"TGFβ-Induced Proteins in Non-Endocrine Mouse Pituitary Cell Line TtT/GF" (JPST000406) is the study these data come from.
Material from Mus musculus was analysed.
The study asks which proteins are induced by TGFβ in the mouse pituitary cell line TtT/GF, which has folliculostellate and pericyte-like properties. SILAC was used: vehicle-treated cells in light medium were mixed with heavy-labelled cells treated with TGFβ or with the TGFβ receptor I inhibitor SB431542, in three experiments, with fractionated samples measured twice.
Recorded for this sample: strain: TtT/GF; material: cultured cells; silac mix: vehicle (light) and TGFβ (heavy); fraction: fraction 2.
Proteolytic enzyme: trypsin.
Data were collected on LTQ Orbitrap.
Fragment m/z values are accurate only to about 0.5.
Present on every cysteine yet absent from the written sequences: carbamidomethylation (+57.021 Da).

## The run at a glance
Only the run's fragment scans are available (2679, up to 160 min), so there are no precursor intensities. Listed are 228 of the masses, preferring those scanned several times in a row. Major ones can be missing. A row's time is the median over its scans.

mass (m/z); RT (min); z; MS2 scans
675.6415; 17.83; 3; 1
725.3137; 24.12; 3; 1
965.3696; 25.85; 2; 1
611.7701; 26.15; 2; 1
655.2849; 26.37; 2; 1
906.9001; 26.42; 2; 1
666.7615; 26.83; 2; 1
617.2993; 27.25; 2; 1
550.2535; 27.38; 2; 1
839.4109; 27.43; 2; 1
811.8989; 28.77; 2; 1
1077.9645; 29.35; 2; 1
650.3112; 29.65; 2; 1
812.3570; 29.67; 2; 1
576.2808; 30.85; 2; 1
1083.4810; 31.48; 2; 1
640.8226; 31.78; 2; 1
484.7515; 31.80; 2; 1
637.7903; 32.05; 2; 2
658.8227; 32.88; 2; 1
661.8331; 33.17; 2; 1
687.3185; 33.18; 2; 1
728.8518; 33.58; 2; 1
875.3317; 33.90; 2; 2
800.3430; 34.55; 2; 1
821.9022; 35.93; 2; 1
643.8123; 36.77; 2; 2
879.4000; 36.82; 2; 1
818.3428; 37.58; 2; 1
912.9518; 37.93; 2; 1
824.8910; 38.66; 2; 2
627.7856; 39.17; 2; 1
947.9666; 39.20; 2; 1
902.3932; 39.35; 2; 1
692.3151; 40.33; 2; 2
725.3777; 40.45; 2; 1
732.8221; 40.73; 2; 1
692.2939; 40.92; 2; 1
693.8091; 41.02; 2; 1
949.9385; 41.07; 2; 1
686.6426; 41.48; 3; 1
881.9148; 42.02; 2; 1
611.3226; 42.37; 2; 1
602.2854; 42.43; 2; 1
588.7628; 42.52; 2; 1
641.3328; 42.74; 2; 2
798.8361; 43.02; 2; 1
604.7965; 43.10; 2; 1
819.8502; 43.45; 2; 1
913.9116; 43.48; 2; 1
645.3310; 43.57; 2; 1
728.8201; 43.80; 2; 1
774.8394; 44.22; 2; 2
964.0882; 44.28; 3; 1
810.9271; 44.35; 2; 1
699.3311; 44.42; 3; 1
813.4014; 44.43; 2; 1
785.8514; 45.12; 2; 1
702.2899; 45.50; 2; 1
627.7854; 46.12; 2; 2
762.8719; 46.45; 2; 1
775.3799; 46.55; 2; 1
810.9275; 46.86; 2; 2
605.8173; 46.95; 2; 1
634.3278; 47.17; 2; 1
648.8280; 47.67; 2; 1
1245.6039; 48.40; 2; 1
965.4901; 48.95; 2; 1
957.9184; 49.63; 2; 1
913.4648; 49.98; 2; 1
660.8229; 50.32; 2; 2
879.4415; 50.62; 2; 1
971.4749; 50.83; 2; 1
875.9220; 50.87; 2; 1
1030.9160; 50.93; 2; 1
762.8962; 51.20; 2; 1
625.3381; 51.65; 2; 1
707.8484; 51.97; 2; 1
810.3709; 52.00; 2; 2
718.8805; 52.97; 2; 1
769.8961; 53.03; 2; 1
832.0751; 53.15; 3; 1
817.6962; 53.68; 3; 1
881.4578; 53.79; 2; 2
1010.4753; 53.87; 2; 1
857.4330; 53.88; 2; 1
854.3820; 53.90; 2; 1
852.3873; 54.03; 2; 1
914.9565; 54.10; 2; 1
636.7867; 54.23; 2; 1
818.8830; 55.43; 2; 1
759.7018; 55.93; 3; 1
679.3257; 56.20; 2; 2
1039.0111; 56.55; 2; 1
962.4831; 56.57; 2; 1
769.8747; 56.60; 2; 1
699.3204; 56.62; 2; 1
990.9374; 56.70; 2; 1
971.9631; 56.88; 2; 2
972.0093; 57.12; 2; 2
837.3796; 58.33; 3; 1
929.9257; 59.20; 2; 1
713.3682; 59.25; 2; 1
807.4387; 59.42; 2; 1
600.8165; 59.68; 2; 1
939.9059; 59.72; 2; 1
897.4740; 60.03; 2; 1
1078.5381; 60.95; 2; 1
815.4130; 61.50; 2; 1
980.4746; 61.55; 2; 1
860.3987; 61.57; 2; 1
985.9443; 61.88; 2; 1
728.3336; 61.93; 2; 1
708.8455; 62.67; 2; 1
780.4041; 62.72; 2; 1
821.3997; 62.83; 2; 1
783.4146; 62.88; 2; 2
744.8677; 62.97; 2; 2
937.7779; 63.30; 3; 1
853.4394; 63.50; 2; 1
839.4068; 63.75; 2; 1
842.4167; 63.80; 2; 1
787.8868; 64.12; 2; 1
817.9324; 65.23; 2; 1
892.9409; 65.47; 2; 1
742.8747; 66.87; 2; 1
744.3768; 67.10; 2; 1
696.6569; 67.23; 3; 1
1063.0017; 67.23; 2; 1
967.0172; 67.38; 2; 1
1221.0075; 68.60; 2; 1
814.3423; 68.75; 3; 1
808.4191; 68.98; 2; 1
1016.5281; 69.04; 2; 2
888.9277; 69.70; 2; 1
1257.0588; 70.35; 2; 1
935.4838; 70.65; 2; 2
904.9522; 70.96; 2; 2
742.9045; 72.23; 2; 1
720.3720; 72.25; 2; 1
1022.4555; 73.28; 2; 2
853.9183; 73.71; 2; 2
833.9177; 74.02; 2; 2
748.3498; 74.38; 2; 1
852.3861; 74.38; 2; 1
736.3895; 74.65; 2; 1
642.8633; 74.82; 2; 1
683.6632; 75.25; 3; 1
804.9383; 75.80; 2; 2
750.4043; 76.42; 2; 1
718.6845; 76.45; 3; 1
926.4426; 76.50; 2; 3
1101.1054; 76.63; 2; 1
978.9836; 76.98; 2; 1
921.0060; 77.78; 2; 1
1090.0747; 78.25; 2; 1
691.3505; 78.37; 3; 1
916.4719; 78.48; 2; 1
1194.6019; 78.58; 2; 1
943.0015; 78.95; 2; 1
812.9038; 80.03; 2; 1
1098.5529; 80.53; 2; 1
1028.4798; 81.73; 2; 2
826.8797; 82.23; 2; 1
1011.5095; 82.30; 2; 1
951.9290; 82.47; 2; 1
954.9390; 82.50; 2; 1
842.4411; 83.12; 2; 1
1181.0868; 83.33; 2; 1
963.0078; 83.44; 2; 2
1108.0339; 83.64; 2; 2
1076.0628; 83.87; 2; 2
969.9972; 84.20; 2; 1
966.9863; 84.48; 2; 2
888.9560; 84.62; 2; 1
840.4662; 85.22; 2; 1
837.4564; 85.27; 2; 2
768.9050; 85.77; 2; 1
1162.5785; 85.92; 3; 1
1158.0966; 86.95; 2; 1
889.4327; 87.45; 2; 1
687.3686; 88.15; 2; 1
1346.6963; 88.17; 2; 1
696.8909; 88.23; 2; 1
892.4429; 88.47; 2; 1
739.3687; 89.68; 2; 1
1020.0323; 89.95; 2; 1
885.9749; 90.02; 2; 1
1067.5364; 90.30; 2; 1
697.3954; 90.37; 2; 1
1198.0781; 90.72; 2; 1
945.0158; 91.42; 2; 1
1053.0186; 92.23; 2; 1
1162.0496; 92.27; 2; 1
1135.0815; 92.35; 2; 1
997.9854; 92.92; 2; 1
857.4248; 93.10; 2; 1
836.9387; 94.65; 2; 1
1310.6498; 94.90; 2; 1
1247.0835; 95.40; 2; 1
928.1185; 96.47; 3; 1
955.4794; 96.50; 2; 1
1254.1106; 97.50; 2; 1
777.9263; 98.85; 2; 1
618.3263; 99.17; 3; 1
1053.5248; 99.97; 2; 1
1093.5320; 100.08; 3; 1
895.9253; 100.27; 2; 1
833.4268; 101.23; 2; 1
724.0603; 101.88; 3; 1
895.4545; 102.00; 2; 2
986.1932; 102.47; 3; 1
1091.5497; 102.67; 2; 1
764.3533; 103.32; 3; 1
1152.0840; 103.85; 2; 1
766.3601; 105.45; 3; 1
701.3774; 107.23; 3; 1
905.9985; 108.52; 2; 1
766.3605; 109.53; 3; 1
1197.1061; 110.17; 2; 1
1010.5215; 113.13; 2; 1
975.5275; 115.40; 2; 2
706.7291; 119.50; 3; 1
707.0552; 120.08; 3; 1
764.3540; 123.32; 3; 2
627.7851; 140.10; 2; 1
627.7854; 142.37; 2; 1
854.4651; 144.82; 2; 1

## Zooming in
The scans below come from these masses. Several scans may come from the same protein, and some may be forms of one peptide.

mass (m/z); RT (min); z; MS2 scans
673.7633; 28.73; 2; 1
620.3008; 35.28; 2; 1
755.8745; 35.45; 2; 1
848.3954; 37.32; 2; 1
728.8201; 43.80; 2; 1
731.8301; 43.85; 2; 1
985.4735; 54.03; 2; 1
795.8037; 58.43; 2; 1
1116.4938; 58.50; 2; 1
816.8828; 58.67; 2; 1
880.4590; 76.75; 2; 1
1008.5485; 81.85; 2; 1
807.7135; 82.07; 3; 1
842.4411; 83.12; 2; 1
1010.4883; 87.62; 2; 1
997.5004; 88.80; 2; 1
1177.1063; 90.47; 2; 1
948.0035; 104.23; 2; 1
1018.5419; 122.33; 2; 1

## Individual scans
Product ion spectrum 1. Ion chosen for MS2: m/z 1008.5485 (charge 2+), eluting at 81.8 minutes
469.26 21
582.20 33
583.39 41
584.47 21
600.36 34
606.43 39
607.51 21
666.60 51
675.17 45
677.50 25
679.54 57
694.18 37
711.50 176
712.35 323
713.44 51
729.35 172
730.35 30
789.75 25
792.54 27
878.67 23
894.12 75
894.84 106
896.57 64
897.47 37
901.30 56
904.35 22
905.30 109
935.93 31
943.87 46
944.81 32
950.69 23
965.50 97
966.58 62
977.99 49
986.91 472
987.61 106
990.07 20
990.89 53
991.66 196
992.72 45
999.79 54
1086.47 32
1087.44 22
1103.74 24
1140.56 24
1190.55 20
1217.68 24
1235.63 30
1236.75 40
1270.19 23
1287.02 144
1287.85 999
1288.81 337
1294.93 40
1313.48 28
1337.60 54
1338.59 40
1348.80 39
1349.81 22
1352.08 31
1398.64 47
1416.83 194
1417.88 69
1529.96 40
Fragment assignments: 469.26: b(5)-H2O | 582.20: b(6)-H2O | 583.39: b(6)-NH3 | 584.47: b(6)-NH3 13C | 600.36: b(6) | 679.54: y(6) | 711.50: b(7)-H2O | 712.35: b(7)-NH3 | 713.44: b(7)-NH3 13C | 729.35: b(7) | 730.35: b(7) 13C | 792.54: y(7) | 905.30: y(8) | 1103.74: y(10) | 1287.85: y(12) | 1288.81: y(12) 13C | 1337.60: b(13) | 1338.59: b(13) 13C | 1416.83: y(13) | 1417.88: y(13) 13C | 1529.96: y(14)
Candidate: NTAEALEPSPTLILQDVAK[+6.0201] - very strong, 99%
Source protein: Tumor-associated glycoprotein E4 (Pvr, Q60977)

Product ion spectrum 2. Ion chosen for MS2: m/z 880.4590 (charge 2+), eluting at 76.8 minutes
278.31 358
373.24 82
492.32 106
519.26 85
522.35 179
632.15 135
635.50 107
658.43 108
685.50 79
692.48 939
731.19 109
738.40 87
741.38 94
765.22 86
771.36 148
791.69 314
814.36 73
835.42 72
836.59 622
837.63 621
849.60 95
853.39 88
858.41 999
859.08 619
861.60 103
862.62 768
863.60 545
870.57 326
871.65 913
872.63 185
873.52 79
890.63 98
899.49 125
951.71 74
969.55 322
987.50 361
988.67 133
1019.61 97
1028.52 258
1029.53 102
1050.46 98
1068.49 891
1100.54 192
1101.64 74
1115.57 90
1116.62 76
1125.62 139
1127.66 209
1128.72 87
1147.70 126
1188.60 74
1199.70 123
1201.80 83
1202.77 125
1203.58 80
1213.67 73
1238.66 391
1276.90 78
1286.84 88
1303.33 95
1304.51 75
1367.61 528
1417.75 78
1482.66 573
Fragment assignments: 278.31: y(2) | 522.35: y(4) | 635.50: y(5) | 692.48: y(6) | 741.38: b(7) | 791.69: y(7) | 853.39: b(8)-NH3 | 870.57: b(8) | 871.65: precursor-H2O 2+ | 890.63: y(8) | 951.71: b(9)-H2O | 969.55: b(9) | 1019.61: y(9) | 1050.46: b(10)-H2O | 1068.49: b(10) | 1125.62: b(11) | 1147.70: y(10) | 1238.66: b(12) | 1276.90: y(11) | 1367.61: b(13) | 1482.66: b(14)
Candidate: AGLELEQEVVGLEDPR[+6.0201] - very strong, 99%
Source protein: Nestin (Nes, Q6P5H2)

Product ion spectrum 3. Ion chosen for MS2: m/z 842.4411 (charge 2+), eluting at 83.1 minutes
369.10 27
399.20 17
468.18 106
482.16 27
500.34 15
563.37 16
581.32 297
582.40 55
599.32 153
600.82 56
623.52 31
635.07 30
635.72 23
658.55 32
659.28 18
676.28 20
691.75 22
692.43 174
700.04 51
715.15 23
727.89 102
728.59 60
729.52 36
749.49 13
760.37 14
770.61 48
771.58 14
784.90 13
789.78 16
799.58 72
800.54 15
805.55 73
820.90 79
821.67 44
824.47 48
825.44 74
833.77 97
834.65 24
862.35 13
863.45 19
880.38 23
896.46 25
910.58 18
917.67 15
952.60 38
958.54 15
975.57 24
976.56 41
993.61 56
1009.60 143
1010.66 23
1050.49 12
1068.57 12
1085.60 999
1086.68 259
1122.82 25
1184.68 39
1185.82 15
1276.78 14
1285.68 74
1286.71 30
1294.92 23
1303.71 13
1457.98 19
Fragment assignments: 482.16: b(5)-H2O | 500.34: b(5) | 581.32: b(6)-H2O | 599.32: b(6) | 700.04: y(12) 2+ | 749.49: b(8)-H2O | 833.77: precursor-H2O 2+ | 896.46: b(9)-H2O | 1085.60: y(9) | 1086.68: y(9) 13C | 1184.68: y(10) | 1185.82: y(10) 13C | 1303.71: b(12)
Candidate: DAVITVPAFFNQAER[+6.0201] - very strong, 99%
Source protein: Hypoxia up-regulated protein 1 (Hyou1, Q9JKR6)

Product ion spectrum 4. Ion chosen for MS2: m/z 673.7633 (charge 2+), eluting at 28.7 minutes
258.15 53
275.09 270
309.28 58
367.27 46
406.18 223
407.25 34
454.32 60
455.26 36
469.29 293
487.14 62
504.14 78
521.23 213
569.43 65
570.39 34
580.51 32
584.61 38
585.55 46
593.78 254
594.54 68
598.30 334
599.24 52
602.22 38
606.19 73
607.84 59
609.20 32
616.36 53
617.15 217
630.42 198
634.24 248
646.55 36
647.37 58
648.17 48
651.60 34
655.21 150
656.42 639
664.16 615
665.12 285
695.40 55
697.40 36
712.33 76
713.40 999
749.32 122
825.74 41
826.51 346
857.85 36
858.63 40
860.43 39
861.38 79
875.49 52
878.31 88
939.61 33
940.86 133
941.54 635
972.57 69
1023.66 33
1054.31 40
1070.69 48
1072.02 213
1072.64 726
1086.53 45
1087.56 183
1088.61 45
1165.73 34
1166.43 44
Fragment assignments: 258.15: b(2)-NH3 | 275.09: b(2) | 309.28: y(2) | 406.18: b(3) | 407.25: b(3) 13C | 469.29: y(3) | 504.14: b(4)-NH3 | 521.23: b(4) | 598.30: y(4) | 599.24: y(4) 13C | 616.36: b(5)-H2O | 617.15: y(9) 2+ or b(5)-NH3 | 634.24: b(5) | 695.40: y(5)-H2O | 713.40: y(5) | 749.32: b(6) | 826.51: y(6) | 860.43: b(7)-H2O | 861.38: b(7)-NH3 | 878.31: b(7) | 941.54: y(7) | 1072.64: y(8) | 1166.43: b(9)
Candidate: NCMDIDECQR[+6.0201] - very strong, 99%
Source protein: Fibrillin-1 (Fbn1, Q61554)

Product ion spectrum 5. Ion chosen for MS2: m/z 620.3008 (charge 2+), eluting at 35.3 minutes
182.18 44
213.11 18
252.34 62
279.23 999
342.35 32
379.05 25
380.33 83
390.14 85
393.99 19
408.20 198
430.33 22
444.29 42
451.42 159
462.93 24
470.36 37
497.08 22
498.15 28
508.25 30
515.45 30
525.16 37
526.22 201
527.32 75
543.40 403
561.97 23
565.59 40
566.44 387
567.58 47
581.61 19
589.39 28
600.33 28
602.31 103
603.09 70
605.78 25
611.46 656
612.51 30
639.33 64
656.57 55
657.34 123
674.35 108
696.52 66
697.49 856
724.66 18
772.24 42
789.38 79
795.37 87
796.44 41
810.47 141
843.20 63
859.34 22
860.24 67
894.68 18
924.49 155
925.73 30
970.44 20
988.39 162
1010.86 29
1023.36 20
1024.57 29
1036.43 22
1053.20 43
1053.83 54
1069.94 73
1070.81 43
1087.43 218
Fragment assignments: 252.34: y(2) | 380.33: y(3) | 430.33: b(4) | 451.42: y(4) | 462.93: y(8) 2+ | 525.16: b(5)-H2O | 526.22: b(5)-NH3 | 543.40: b(5) | 566.44: y(5) | 567.58: y(5) 13C | 611.46: precursor-H2O 2+ | 657.34: b(6)-NH3 | 674.35: b(6) | 697.49: y(6) | 772.24: b(7)-NH3 | 789.38: b(7) | 810.47: y(7) | 924.49: y(8) | 970.44: b(9)-H2O | 988.39: b(9) | 1087.43: b(10)
Candidate: GEENLMDAQVK[+6.0201] - very strong, 99%
Source protein: T-complex protein 1 subunit theta (Cct8, P42932)

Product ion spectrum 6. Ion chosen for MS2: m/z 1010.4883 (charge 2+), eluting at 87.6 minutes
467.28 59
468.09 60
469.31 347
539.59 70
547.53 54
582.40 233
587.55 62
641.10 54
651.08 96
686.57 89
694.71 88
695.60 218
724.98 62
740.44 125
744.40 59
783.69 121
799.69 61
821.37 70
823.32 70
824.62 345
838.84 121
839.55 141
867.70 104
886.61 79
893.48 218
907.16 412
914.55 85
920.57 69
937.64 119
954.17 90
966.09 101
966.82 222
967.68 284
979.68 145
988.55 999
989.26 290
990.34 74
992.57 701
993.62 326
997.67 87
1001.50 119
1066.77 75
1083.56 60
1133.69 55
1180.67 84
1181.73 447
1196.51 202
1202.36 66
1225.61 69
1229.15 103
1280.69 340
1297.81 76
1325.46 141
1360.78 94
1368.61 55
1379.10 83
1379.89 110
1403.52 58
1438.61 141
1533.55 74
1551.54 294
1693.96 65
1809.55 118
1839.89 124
Fragment assignments: 469.31: y(3) | 582.40: y(4) | 695.60: y(5) | 740.44: b(7) | 821.37: b(8)-H2O | 824.62: y(6) | 839.55: b(8) | 937.64: y(7) | 1001.50: precursor-H2O 2+ | 1066.77: y(8) | 1083.56: b(10) | 1181.73: y(9) | 1196.51: b(11) | 1280.69: y(10) | 1297.81: a(12) | 1325.46: b(12) | 1379.89: y(11) | 1438.61: b(13) | 1839.89: b(16)
Candidate: YYGGAEVVDEIELLCQR[+6.0201] - very strong, 99%
Source protein: Serine hydroxymethyltransferase, mitochondrial (Shmt2, Q9CZN7)

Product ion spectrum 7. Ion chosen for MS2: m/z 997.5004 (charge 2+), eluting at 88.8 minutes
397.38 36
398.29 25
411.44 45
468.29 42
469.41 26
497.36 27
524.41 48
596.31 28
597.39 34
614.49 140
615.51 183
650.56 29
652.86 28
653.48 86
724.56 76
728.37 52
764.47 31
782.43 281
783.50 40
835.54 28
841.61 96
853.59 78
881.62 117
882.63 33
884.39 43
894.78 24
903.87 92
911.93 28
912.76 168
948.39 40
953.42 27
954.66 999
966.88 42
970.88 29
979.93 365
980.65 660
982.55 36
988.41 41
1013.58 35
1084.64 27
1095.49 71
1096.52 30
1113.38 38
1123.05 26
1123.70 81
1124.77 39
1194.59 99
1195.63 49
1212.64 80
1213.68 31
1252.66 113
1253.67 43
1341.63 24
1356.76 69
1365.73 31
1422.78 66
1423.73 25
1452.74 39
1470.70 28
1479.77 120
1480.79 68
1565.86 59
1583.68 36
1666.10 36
Fragment assignments: 497.36: b(6)-H2O | 524.41: y(5) | 653.48: y(6) | 764.47: y(7)-H2O | 782.43: y(7) | 783.50: y(7) 13C | 881.62: y(8) | 882.63: y(8) 13C | 912.76: y(18) 2+ | 982.55: b(11)-H2O | 1095.49: b(12)-H2O | 1096.52: b(12)-H2O 13C | 1123.70: y(10) | 1124.77: y(10) 13C | 1194.59: b(13)-H2O | 1195.63: b(13)-H2O 13C | 1212.64: b(13) | 1213.68: b(13) 13C | 1252.66: y(11) | 1253.67: y(11) 13C | 1341.63: b(14) | 1365.73: y(12) | 1422.78: y(13) | 1423.73: y(13) 13C | 1452.74: b(15)-H2O | 1470.70: b(15) | 1479.77: y(14) | 1480.79: y(14) 13C | 1565.86: b(16)-H2O | 1583.68: b(16)
Candidate: VAGTGEGGLEELVEELNSGK[+6.0201] - very strong, 99%
Source protein: Drebrin-like protein (Dbnl, Q62418)

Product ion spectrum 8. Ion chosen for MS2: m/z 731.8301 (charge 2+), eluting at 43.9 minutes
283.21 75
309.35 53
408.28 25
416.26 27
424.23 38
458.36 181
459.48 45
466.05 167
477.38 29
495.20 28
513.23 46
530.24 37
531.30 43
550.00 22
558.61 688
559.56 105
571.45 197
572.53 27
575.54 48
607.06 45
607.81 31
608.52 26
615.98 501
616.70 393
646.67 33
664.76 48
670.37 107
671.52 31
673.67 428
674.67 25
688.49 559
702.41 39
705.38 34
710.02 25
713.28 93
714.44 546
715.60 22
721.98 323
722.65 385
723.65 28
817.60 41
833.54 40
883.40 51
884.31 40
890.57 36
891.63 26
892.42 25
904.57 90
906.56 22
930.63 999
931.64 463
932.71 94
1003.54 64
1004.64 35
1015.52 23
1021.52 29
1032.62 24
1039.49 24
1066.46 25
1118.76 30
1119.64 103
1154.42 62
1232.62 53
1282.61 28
Fragment assignments: 309.35: y(2) | 424.23: y(3) | 571.45: y(4) | 572.53: y(4) 13C | 616.70: y(10) 2+ | 702.41: y(5) | 722.65: precursor-H2O 2+ | 817.60: y(6) | 904.57: y(7) | 1015.52: y(8)-NH3 | 1021.52: b(9)-H2O | 1032.62: y(8) | 1039.49: b(9) | 1119.64: y(9) | 1232.62: y(10) | 1282.61: b(11)
Candidate: TELSQSDMFDQR[+6.0201] - very strong, 99%
Source protein: Eukaryotic peptide chain release factor subunit 1 (Etf1, Q8BWY3)

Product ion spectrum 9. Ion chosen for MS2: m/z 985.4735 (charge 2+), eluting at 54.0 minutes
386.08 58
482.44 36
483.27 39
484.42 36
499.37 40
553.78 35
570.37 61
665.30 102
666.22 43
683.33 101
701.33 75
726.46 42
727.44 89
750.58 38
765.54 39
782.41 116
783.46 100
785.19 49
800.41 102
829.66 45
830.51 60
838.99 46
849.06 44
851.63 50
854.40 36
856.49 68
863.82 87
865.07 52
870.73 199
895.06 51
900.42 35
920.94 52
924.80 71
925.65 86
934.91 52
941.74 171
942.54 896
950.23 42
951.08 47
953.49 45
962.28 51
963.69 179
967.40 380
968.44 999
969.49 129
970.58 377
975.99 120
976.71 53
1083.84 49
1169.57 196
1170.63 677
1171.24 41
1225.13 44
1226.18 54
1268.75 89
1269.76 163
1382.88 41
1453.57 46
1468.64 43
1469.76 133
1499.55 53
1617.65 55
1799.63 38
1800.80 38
Fragment assignments: 482.44: y(4) | 483.27: b(4)-H2O | 570.37: b(5)-H2O | 683.33: b(6)-H2O | 701.33: b(6) | 726.46: y(14)-H2O 2+ | 727.44: y(7) | 782.41: b(7)-H2O | 800.41: b(7) | 856.49: y(8) | 863.82: y(16) 2+ | 920.94: y(17) 2+ | 953.49: y(9)-NH3 | 970.58: y(9) | 976.71: precursor-H2O 2+ | 1170.63: y(11) | 1269.76: y(12) | 1382.88: y(13) | 1469.76: y(14) | 1617.65: b(15)
Candidate: ENQESLVSLNEGGMETVK[+6.0201] - very strong, 99%
Source protein: Nestin (Nes, Q6P5H2)

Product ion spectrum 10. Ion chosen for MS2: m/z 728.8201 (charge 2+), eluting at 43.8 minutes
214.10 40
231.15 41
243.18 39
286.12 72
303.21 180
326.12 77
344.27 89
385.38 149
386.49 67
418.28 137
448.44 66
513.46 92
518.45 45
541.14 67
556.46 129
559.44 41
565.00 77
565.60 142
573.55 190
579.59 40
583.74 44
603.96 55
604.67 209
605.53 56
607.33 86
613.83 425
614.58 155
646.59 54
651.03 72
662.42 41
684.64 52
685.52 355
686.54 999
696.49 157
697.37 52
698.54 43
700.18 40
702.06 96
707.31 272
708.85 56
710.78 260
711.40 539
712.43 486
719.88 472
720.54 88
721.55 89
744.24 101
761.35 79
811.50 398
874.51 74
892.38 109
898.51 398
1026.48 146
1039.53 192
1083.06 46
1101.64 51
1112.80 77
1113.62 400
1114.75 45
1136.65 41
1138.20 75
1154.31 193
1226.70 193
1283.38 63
Relative to scan 8, this peptide measures about 6.02 Da lighter. The peaks in common include that scan's b(9). Moved by the same mass: scan 8's y(2) to 303.21, y(3) to 418.28, y(4) to 565.60, y(5) to 696.49, y(6) to 811.50.
Fragment assignments: 231.15: b(2) | 286.12: y(2)-NH3 | 303.21: y(2) | 326.12: b(3)-H2O | 344.27: b(3) | 418.28: y(3) | 559.44: b(5) | 565.60: y(4) | 613.83: y(10) 2+ | 646.59: b(6) | 696.49: y(5) | 697.37: y(5) 13C | 719.88: precursor-H2O 2+ | 761.35: b(7) | 811.50: y(6) | 874.51: b(8)-H2O | 892.38: b(8) | 898.51: y(7) | 1026.48: y(8) | 1039.53: b(9) | 1113.62: y(9) | 1114.75: y(9) 13C | 1136.65: b(10)-H2O | 1226.70: y(10)
Candidate: TELSQSDMFDQR - very strong, 99%
Source protein: Eukaryotic peptide chain release factor subunit 1 (Etf1, Q8BWY3)

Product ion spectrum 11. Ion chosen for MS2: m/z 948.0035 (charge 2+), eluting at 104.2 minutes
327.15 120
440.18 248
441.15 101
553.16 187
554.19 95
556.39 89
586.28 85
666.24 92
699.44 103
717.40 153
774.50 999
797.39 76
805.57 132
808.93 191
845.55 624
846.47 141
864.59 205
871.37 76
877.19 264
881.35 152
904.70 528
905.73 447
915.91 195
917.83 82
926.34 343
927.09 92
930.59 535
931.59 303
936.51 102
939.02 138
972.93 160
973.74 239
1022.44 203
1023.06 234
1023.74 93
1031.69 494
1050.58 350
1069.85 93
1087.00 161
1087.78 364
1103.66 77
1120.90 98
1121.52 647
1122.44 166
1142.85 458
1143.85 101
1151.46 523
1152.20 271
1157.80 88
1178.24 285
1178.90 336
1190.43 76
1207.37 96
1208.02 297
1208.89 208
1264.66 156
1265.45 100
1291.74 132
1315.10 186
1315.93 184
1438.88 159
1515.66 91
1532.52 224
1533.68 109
Fragment assignments: 586.28: b(5)-H2O | 699.44: b(6)-H2O | 717.40: b(6) | 774.50: y(7) | 845.55: y(8) | 864.59: b(7) | 939.02: precursor-H2O 2+ | 1031.69: y(9) | 1050.58: b(8) | 1103.66: b(9)-H2O | 1121.52: b(9) | 1122.44: b(9) 13C | 1178.90: y(10) | 1190.43: a(10) | 1291.74: y(11) | 1438.88: y(12) | 1515.66: b(13)-NH3
Candidate: EDLVFIFWAPENAPLK[+6.0201] - strong, 90%
Source protein: Cofilin-1 (Cfl1, P18760)

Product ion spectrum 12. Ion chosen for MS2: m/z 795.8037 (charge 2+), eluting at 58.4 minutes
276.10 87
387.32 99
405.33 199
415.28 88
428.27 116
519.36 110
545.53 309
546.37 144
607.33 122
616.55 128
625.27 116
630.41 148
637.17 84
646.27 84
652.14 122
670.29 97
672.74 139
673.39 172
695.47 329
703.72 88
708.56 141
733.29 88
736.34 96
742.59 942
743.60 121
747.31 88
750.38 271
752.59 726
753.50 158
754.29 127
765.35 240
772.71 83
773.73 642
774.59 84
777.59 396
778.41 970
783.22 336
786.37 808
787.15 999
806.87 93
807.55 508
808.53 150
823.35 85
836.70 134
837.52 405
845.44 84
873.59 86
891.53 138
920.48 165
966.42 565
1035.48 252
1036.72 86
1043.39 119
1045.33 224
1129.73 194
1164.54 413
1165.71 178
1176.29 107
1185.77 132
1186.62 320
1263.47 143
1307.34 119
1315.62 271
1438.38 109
Fragment assignments: 276.10: b(2) | 387.32: b(3)-H2O | 405.33: b(3) | 415.28: y(3) | 607.33: b(5)-H2O | 625.27: b(5) | 736.34: b(6)-H2O | 750.38: y(6) | 787.15: precursor-H2O 2+ | 823.35: b(7)-H2O | 837.52: y(7) | 966.42: y(8) | 1045.33: b(9) | 1129.73: y(9) | 1176.29: b(10) | 1186.62: y(10) | 1307.34: b(11) | 1315.62: y(11) | 1438.38: b(12)
Candidate: CDEGYESGFMMMK[+6.0201] - very strong, 99%
Source protein: Fibrillin-1 (Fbn1, Q61554)

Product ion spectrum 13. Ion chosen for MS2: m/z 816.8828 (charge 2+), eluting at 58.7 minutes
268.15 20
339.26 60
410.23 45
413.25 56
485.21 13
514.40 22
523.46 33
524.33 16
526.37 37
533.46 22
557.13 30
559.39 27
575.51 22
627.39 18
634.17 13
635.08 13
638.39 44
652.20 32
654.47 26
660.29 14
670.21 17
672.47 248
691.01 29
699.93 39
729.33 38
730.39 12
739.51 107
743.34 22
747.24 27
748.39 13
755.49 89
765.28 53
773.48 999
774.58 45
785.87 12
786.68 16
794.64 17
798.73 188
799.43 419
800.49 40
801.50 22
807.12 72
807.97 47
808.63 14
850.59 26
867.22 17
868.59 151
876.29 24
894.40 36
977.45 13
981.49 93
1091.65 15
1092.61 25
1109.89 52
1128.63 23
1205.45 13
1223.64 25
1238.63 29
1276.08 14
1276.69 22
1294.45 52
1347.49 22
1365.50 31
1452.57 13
Fragment assignments: 339.26: y(3) | 410.23: y(4) | 523.46: y(5) | 638.39: y(6) | 652.20: b(5) | 699.93: y(12) 2+ | 739.51: y(7) | 743.34: y(13) 2+ | 747.24: b(6)-H2O | 765.28: b(6) | 850.59: y(8)-H2O | 868.59: y(8) | 876.29: b(7)-H2O | 894.40: b(7) | 981.49: y(9) | 1223.64: b(10) | 1238.63: y(11) | 1276.69: b(11)-H2O | 1294.45: b(11) | 1347.49: b(12)-H2O | 1365.50: b(12)
Candidate: FSCEQLETDLAASR[+6.0201] - very strong, 99%
Source protein: Golgb1 protein (Golgb1, B2RWW2)

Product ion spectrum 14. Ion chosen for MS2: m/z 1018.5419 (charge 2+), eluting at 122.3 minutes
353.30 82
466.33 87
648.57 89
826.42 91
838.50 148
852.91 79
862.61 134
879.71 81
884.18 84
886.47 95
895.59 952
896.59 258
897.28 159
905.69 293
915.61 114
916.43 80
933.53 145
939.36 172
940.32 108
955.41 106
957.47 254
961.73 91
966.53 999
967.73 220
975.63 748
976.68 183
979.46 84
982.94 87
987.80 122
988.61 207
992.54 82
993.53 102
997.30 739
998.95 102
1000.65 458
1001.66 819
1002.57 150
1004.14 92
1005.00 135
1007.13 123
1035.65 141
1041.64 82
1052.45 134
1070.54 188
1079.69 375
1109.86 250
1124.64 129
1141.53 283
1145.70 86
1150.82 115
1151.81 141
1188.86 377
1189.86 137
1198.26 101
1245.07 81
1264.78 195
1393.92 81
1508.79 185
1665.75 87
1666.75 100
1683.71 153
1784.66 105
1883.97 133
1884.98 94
Fragment assignments: 353.30: y(3) | 466.33: y(4) | 838.50: y(7) | 852.91: y(16)-H2O 2+ | 886.47: b(8) | 895.59: y(8) | 896.59: y(8) 13C | 905.69: y(17) 2+ | 939.36: b(9)-H2O | 940.32: b(9)-H2O 13C | 957.47: b(9) | 966.53: y(9) | 967.73: y(9) 13C | 1052.45: b(10)-H2O | 1070.54: b(10) | 1079.69: y(10) | 1124.64: b(11)-NH3 | 1141.53: b(11) | 1150.82: y(11) | 1264.78: y(12) | 1393.92: y(13) | 1508.79: y(14) | 1665.75: b(16)-H2O | 1666.75: b(16)-NH3 | 1683.71: b(16) | 1883.97: b(18) | 1884.98: b(18) 13C
Candidate: LISLTDENALAGNEELTVK[+6.0201] - very strong, 99%
Source protein: Endoplasmin (Hsp90b1, P08113)

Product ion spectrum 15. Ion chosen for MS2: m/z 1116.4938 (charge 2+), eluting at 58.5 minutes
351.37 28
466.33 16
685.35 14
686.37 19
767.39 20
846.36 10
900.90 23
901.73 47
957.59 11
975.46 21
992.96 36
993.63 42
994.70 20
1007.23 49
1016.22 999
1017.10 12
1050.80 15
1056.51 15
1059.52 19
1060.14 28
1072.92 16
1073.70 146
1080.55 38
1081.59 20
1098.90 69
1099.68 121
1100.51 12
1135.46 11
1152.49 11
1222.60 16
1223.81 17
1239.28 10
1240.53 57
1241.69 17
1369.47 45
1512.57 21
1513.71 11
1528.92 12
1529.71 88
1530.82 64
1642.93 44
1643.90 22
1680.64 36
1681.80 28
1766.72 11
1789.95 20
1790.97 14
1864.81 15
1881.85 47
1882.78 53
Fragment assignments: 351.37: y(3) | 466.33: y(4) | 975.46: b(9)-NH3 | 993.63: y(9) | 994.70: y(9) 13C | 1007.23: y(18)-H2O 2+ | 1016.22: y(18) 2+ | 1080.55: y(10) | 1081.59: y(10) 13C | 1152.49: b(10) | 1240.53: y(11) | 1241.69: y(11) 13C | 1512.57: y(13)-NH3 | 1513.71: y(13)-NH3 13C | 1529.71: y(13) | 1530.82: y(13) 13C | 1642.93: y(14) | 1643.90: y(14) 13C | 1789.95: y(15) | 1790.97: y(15) 13C | 1881.85: b(17) | 1882.78: b(17) 13C
Candidate: NSPGSFICECSPESTLDPTK[+6.0201] - very strong, 99%
Source protein: Fibrillin-1 (Fbn1, Q61554)

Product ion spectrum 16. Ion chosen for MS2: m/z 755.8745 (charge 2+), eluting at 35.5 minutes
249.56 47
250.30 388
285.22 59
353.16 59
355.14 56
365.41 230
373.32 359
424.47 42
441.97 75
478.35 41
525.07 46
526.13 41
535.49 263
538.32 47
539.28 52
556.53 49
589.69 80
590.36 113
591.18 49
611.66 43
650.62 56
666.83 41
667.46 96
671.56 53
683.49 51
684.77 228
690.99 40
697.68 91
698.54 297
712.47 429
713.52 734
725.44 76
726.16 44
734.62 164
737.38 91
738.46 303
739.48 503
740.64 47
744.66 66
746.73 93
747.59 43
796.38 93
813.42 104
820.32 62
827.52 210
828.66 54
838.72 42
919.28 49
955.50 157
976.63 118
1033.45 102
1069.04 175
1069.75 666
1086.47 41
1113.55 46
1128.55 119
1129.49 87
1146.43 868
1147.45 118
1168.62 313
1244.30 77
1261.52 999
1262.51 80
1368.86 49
Fragment assignments: 250.30: y(2) | 365.41: y(3) | 424.47: b(5)-H2O | 478.35: y(4) | 535.49: y(5) | 538.32: b(6)-H2O | 539.28: b(6)-NH3 | 556.53: b(6) | 667.46: b(7)-NH3 | 698.54: y(6) | 746.73: precursor-H2O 2+ | 796.38: b(8)-NH3 | 813.42: b(8) | 827.52: y(7) | 828.66: y(7) 13C | 955.50: y(8) | 976.63: b(9) | 1033.45: b(10) | 1069.75: y(9) | 1128.55: b(11)-H2O | 1129.49: b(11)-H2O 13C | 1146.43: b(11) | 1147.45: b(11) 13C | 1168.62: y(10) | 1261.52: b(12) | 1262.51: b(12) 13C | 1368.86: y(12)
Candidate: AAAEVNQEYGLDPK[+6.0201] - very strong, 99%
Source protein: Fumarate hydratase, mitochondrial (Fh, P97807)

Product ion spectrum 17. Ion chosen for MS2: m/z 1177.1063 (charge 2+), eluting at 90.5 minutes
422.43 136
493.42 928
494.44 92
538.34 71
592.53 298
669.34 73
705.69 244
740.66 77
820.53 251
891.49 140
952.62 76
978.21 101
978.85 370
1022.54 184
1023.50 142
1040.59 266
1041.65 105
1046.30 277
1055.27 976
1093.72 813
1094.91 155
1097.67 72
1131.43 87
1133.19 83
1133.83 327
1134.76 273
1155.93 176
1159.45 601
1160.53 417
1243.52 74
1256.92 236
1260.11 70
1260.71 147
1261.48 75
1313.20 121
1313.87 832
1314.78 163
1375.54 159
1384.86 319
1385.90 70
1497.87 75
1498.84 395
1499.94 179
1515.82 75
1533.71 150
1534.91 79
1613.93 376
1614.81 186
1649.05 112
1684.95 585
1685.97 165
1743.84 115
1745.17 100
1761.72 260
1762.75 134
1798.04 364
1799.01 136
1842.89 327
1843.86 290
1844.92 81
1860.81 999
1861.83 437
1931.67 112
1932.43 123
Fragment assignments: 422.43: y(3) | 493.42: y(4) | 494.44: y(4) 13C | 538.34: b(5)-H2O | 592.53: y(5) | 669.34: b(6) | 705.69: y(6) | 740.66: b(7) | 820.53: y(7) | 891.49: y(8) | 952.62: b(9)-NH3 | 978.85: y(9) | 1022.54: b(10)-H2O | 1040.59: b(10) | 1041.65: b(10) 13C | 1046.30: y(20)-H2O 2+ | 1055.27: y(20) 2+ | 1093.72: y(10) | 1094.91: y(10) 13C | 1097.67: b(11) | 1243.52: b(12)-NH3 | 1256.92: y(11) | 1260.71: b(12) | 1313.87: y(12) | 1314.78: y(12) 13C | 1375.54: b(13) | 1384.86: y(13) | 1385.90: y(13) 13C | 1498.84: y(14) | 1499.94: y(14) 13C | 1515.82: b(15)-H2O | 1533.71: b(15) | 1534.91: b(15) 13C | 1613.93: y(15) | 1614.81: y(15) 13C | 1649.05: b(16) | 1684.95: y(16) | 1685.97: y(16) 13C | 1743.84: b(17)-H2O | 1761.72: b(17) | 1762.75: b(17) 13C | 1798.04: y(17) | 1799.01: y(17) 13C | 1842.89: b(18)-H2O | 1843.86: b(18)-H2O 13C | 1860.81: b(18) | 1861.83: b(18) 13C
Candidate: MLPTIIADNAGYDSADLVAQLR[+6.0201] - very strong, 99%
Source protein: T-complex protein 1 subunit beta (Cct2, P80314)

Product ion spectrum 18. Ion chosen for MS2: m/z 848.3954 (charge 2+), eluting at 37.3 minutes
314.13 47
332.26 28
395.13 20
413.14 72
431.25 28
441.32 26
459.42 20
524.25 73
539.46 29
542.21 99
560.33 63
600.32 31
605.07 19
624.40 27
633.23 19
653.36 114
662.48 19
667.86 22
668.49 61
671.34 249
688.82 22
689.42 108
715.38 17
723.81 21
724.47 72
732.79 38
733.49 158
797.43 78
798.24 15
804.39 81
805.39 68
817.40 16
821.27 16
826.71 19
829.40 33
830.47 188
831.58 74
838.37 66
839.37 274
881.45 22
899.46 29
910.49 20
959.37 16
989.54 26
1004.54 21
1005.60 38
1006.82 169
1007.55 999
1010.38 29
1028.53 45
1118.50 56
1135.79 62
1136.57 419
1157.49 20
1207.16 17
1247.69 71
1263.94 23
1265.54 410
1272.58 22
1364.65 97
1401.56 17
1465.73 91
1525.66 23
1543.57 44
Fragment assignments: 314.13: b(3)-H2O | 332.26: b(3) | 413.14: b(4)-H2O | 431.25: b(4) | 539.46: y(5) | 542.21: b(5)-H2O | 560.33: b(5) | 668.49: y(6) | 671.34: b(6)-H2O | 689.42: b(6) | 733.49: y(13) 2+ | 797.43: y(7) | 798.24: y(7) 13C | 839.37: precursor-H2O 2+ | 881.45: b(8)-H2O | 899.46: b(8) | 989.54: y(9)-H2O | 1007.55: y(9) | 1028.53: b(9) | 1118.50: y(10)-H2O | 1136.57: y(10) | 1157.49: b(10) | 1247.69: y(11)-H2O | 1265.54: y(11) | 1272.58: b(11) | 1364.65: y(12) | 1401.56: b(12) | 1465.73: y(13) | 1525.66: b(14)-H2O | 1543.57: b(14)
Candidate: TETVEEPLEEDEAAK[+6.0201] - very strong, 99%
Source protein: Endoplasmin (Hsp90b1, P08113)

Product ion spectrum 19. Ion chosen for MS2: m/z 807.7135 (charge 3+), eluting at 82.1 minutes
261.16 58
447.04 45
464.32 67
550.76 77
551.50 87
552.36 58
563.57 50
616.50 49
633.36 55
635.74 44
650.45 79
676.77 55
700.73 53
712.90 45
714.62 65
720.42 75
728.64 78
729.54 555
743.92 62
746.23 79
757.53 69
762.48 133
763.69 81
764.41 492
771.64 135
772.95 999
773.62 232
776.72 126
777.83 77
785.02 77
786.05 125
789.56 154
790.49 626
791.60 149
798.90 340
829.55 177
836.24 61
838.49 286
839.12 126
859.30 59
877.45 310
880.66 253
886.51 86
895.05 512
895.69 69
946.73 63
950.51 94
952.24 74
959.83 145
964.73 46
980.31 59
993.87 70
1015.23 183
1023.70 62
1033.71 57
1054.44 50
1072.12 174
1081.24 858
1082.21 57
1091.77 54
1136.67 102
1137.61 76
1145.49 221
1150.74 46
Fragment assignments: 261.16: b(2) | 464.32: y(4) | 551.50: y(5) | 616.50: y(11) 2+ | 650.45: y(6) | 729.54: y(13) 2+ | 746.23: b(6) | 762.48: b(13)-H2O 2+ | 771.64: b(13) 2+ | 772.95: y(14) 2+ | 829.55: y(15)-H2O 2+ | 838.49: y(15) 2+ | 859.30: b(7)-H2O | 877.45: b(7) | 880.66: y(8) | 886.51: b(15) 2+ | 895.05: y(16) 2+ | 950.51: y(17)-H2O 2+ | 959.83: y(17) 2+ | 1023.70: y(18) 2+ | 1072.12: y(19)-H2O 2+ | 1081.24: y(19) 2+ | 1136.67: y(20)-H2O 2+ | 1145.49: y(20) 2+
Candidate: MEDQELMSPEHTLETVSFLGK - very strong, 99%
Source protein: Nestin (Nes, Q6P5H2)

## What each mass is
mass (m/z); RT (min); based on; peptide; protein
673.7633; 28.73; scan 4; NCMDIDECQR[+6.0201]; Fbn1
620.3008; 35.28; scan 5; GEENLMDAQVK[+6.0201]; Cct8
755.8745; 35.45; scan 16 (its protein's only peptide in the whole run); AAAEVNQEYGLDPK[+6.0201]; Fh (rests on one peptide)
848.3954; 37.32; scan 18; TETVEEPLEEDEAAK[+6.0201]; Hsp90b1
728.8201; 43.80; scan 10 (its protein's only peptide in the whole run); TELSQSDMFDQR; Etf1 (rests on one peptide)
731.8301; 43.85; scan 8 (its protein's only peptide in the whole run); TELSQSDMFDQR[+6.0201]; Etf1 (rests on one peptide)
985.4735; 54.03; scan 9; ENQESLVSLNEGGMETVK[+6.0201]; Nes
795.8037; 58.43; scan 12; CDEGYESGFMMMK[+6.0201]; Fbn1
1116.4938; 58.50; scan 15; NSPGSFICECSPESTLDPTK[+6.0201]; Fbn1
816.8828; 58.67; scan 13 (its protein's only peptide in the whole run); FSCEQLETDLAASR[+6.0201]; Golgb1 (rests on one peptide)
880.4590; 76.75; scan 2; AGLELEQEVVGLEDPR[+6.0201]; Nes
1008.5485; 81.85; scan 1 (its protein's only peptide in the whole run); NTAEALEPSPTLILQDVAK[+6.0201]; Pvr (rests on one peptide)
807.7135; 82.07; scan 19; MEDQELMSPEHTLETVSFLGK; Nes
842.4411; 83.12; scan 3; DAVITVPAFFNQAER[+6.0201]; Hyou1
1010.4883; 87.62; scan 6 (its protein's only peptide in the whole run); YYGGAEVVDEIELLCQR[+6.0201]; Shmt2 (rests on one peptide)
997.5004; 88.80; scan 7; VAGTGEGGLEELVEELNSGK[+6.0201]; Dbnl
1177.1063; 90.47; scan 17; MLPTIIADNAGYDSADLVAQLR[+6.0201]; Cct2
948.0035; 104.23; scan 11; EDLVFIFWAPENAPLK[+6.0201]; Cfl1
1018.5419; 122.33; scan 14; LISLTDENALAGNEELTVK[+6.0201]; Hsp90b1

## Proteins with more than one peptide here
- Scans 2, 9 and 19: 3 peptides of Nestin (Nes, Q6P5H2). These scans cover residues 616-636, 1088-1105 and 1354-1369 of its 1864 residues.
- Scans 4, 12 and 15: 3 peptides of Fibrillin-1 (Fbn1, Q61554). These scans cover residues 825-844 and 1099-1121 of its 2873 residues.
- Scans 14 and 18: 2 peptides of Endoplasmin (Hsp90b1, P08113). These scans cover residues 117-135 and 286-300 of its 802 residues.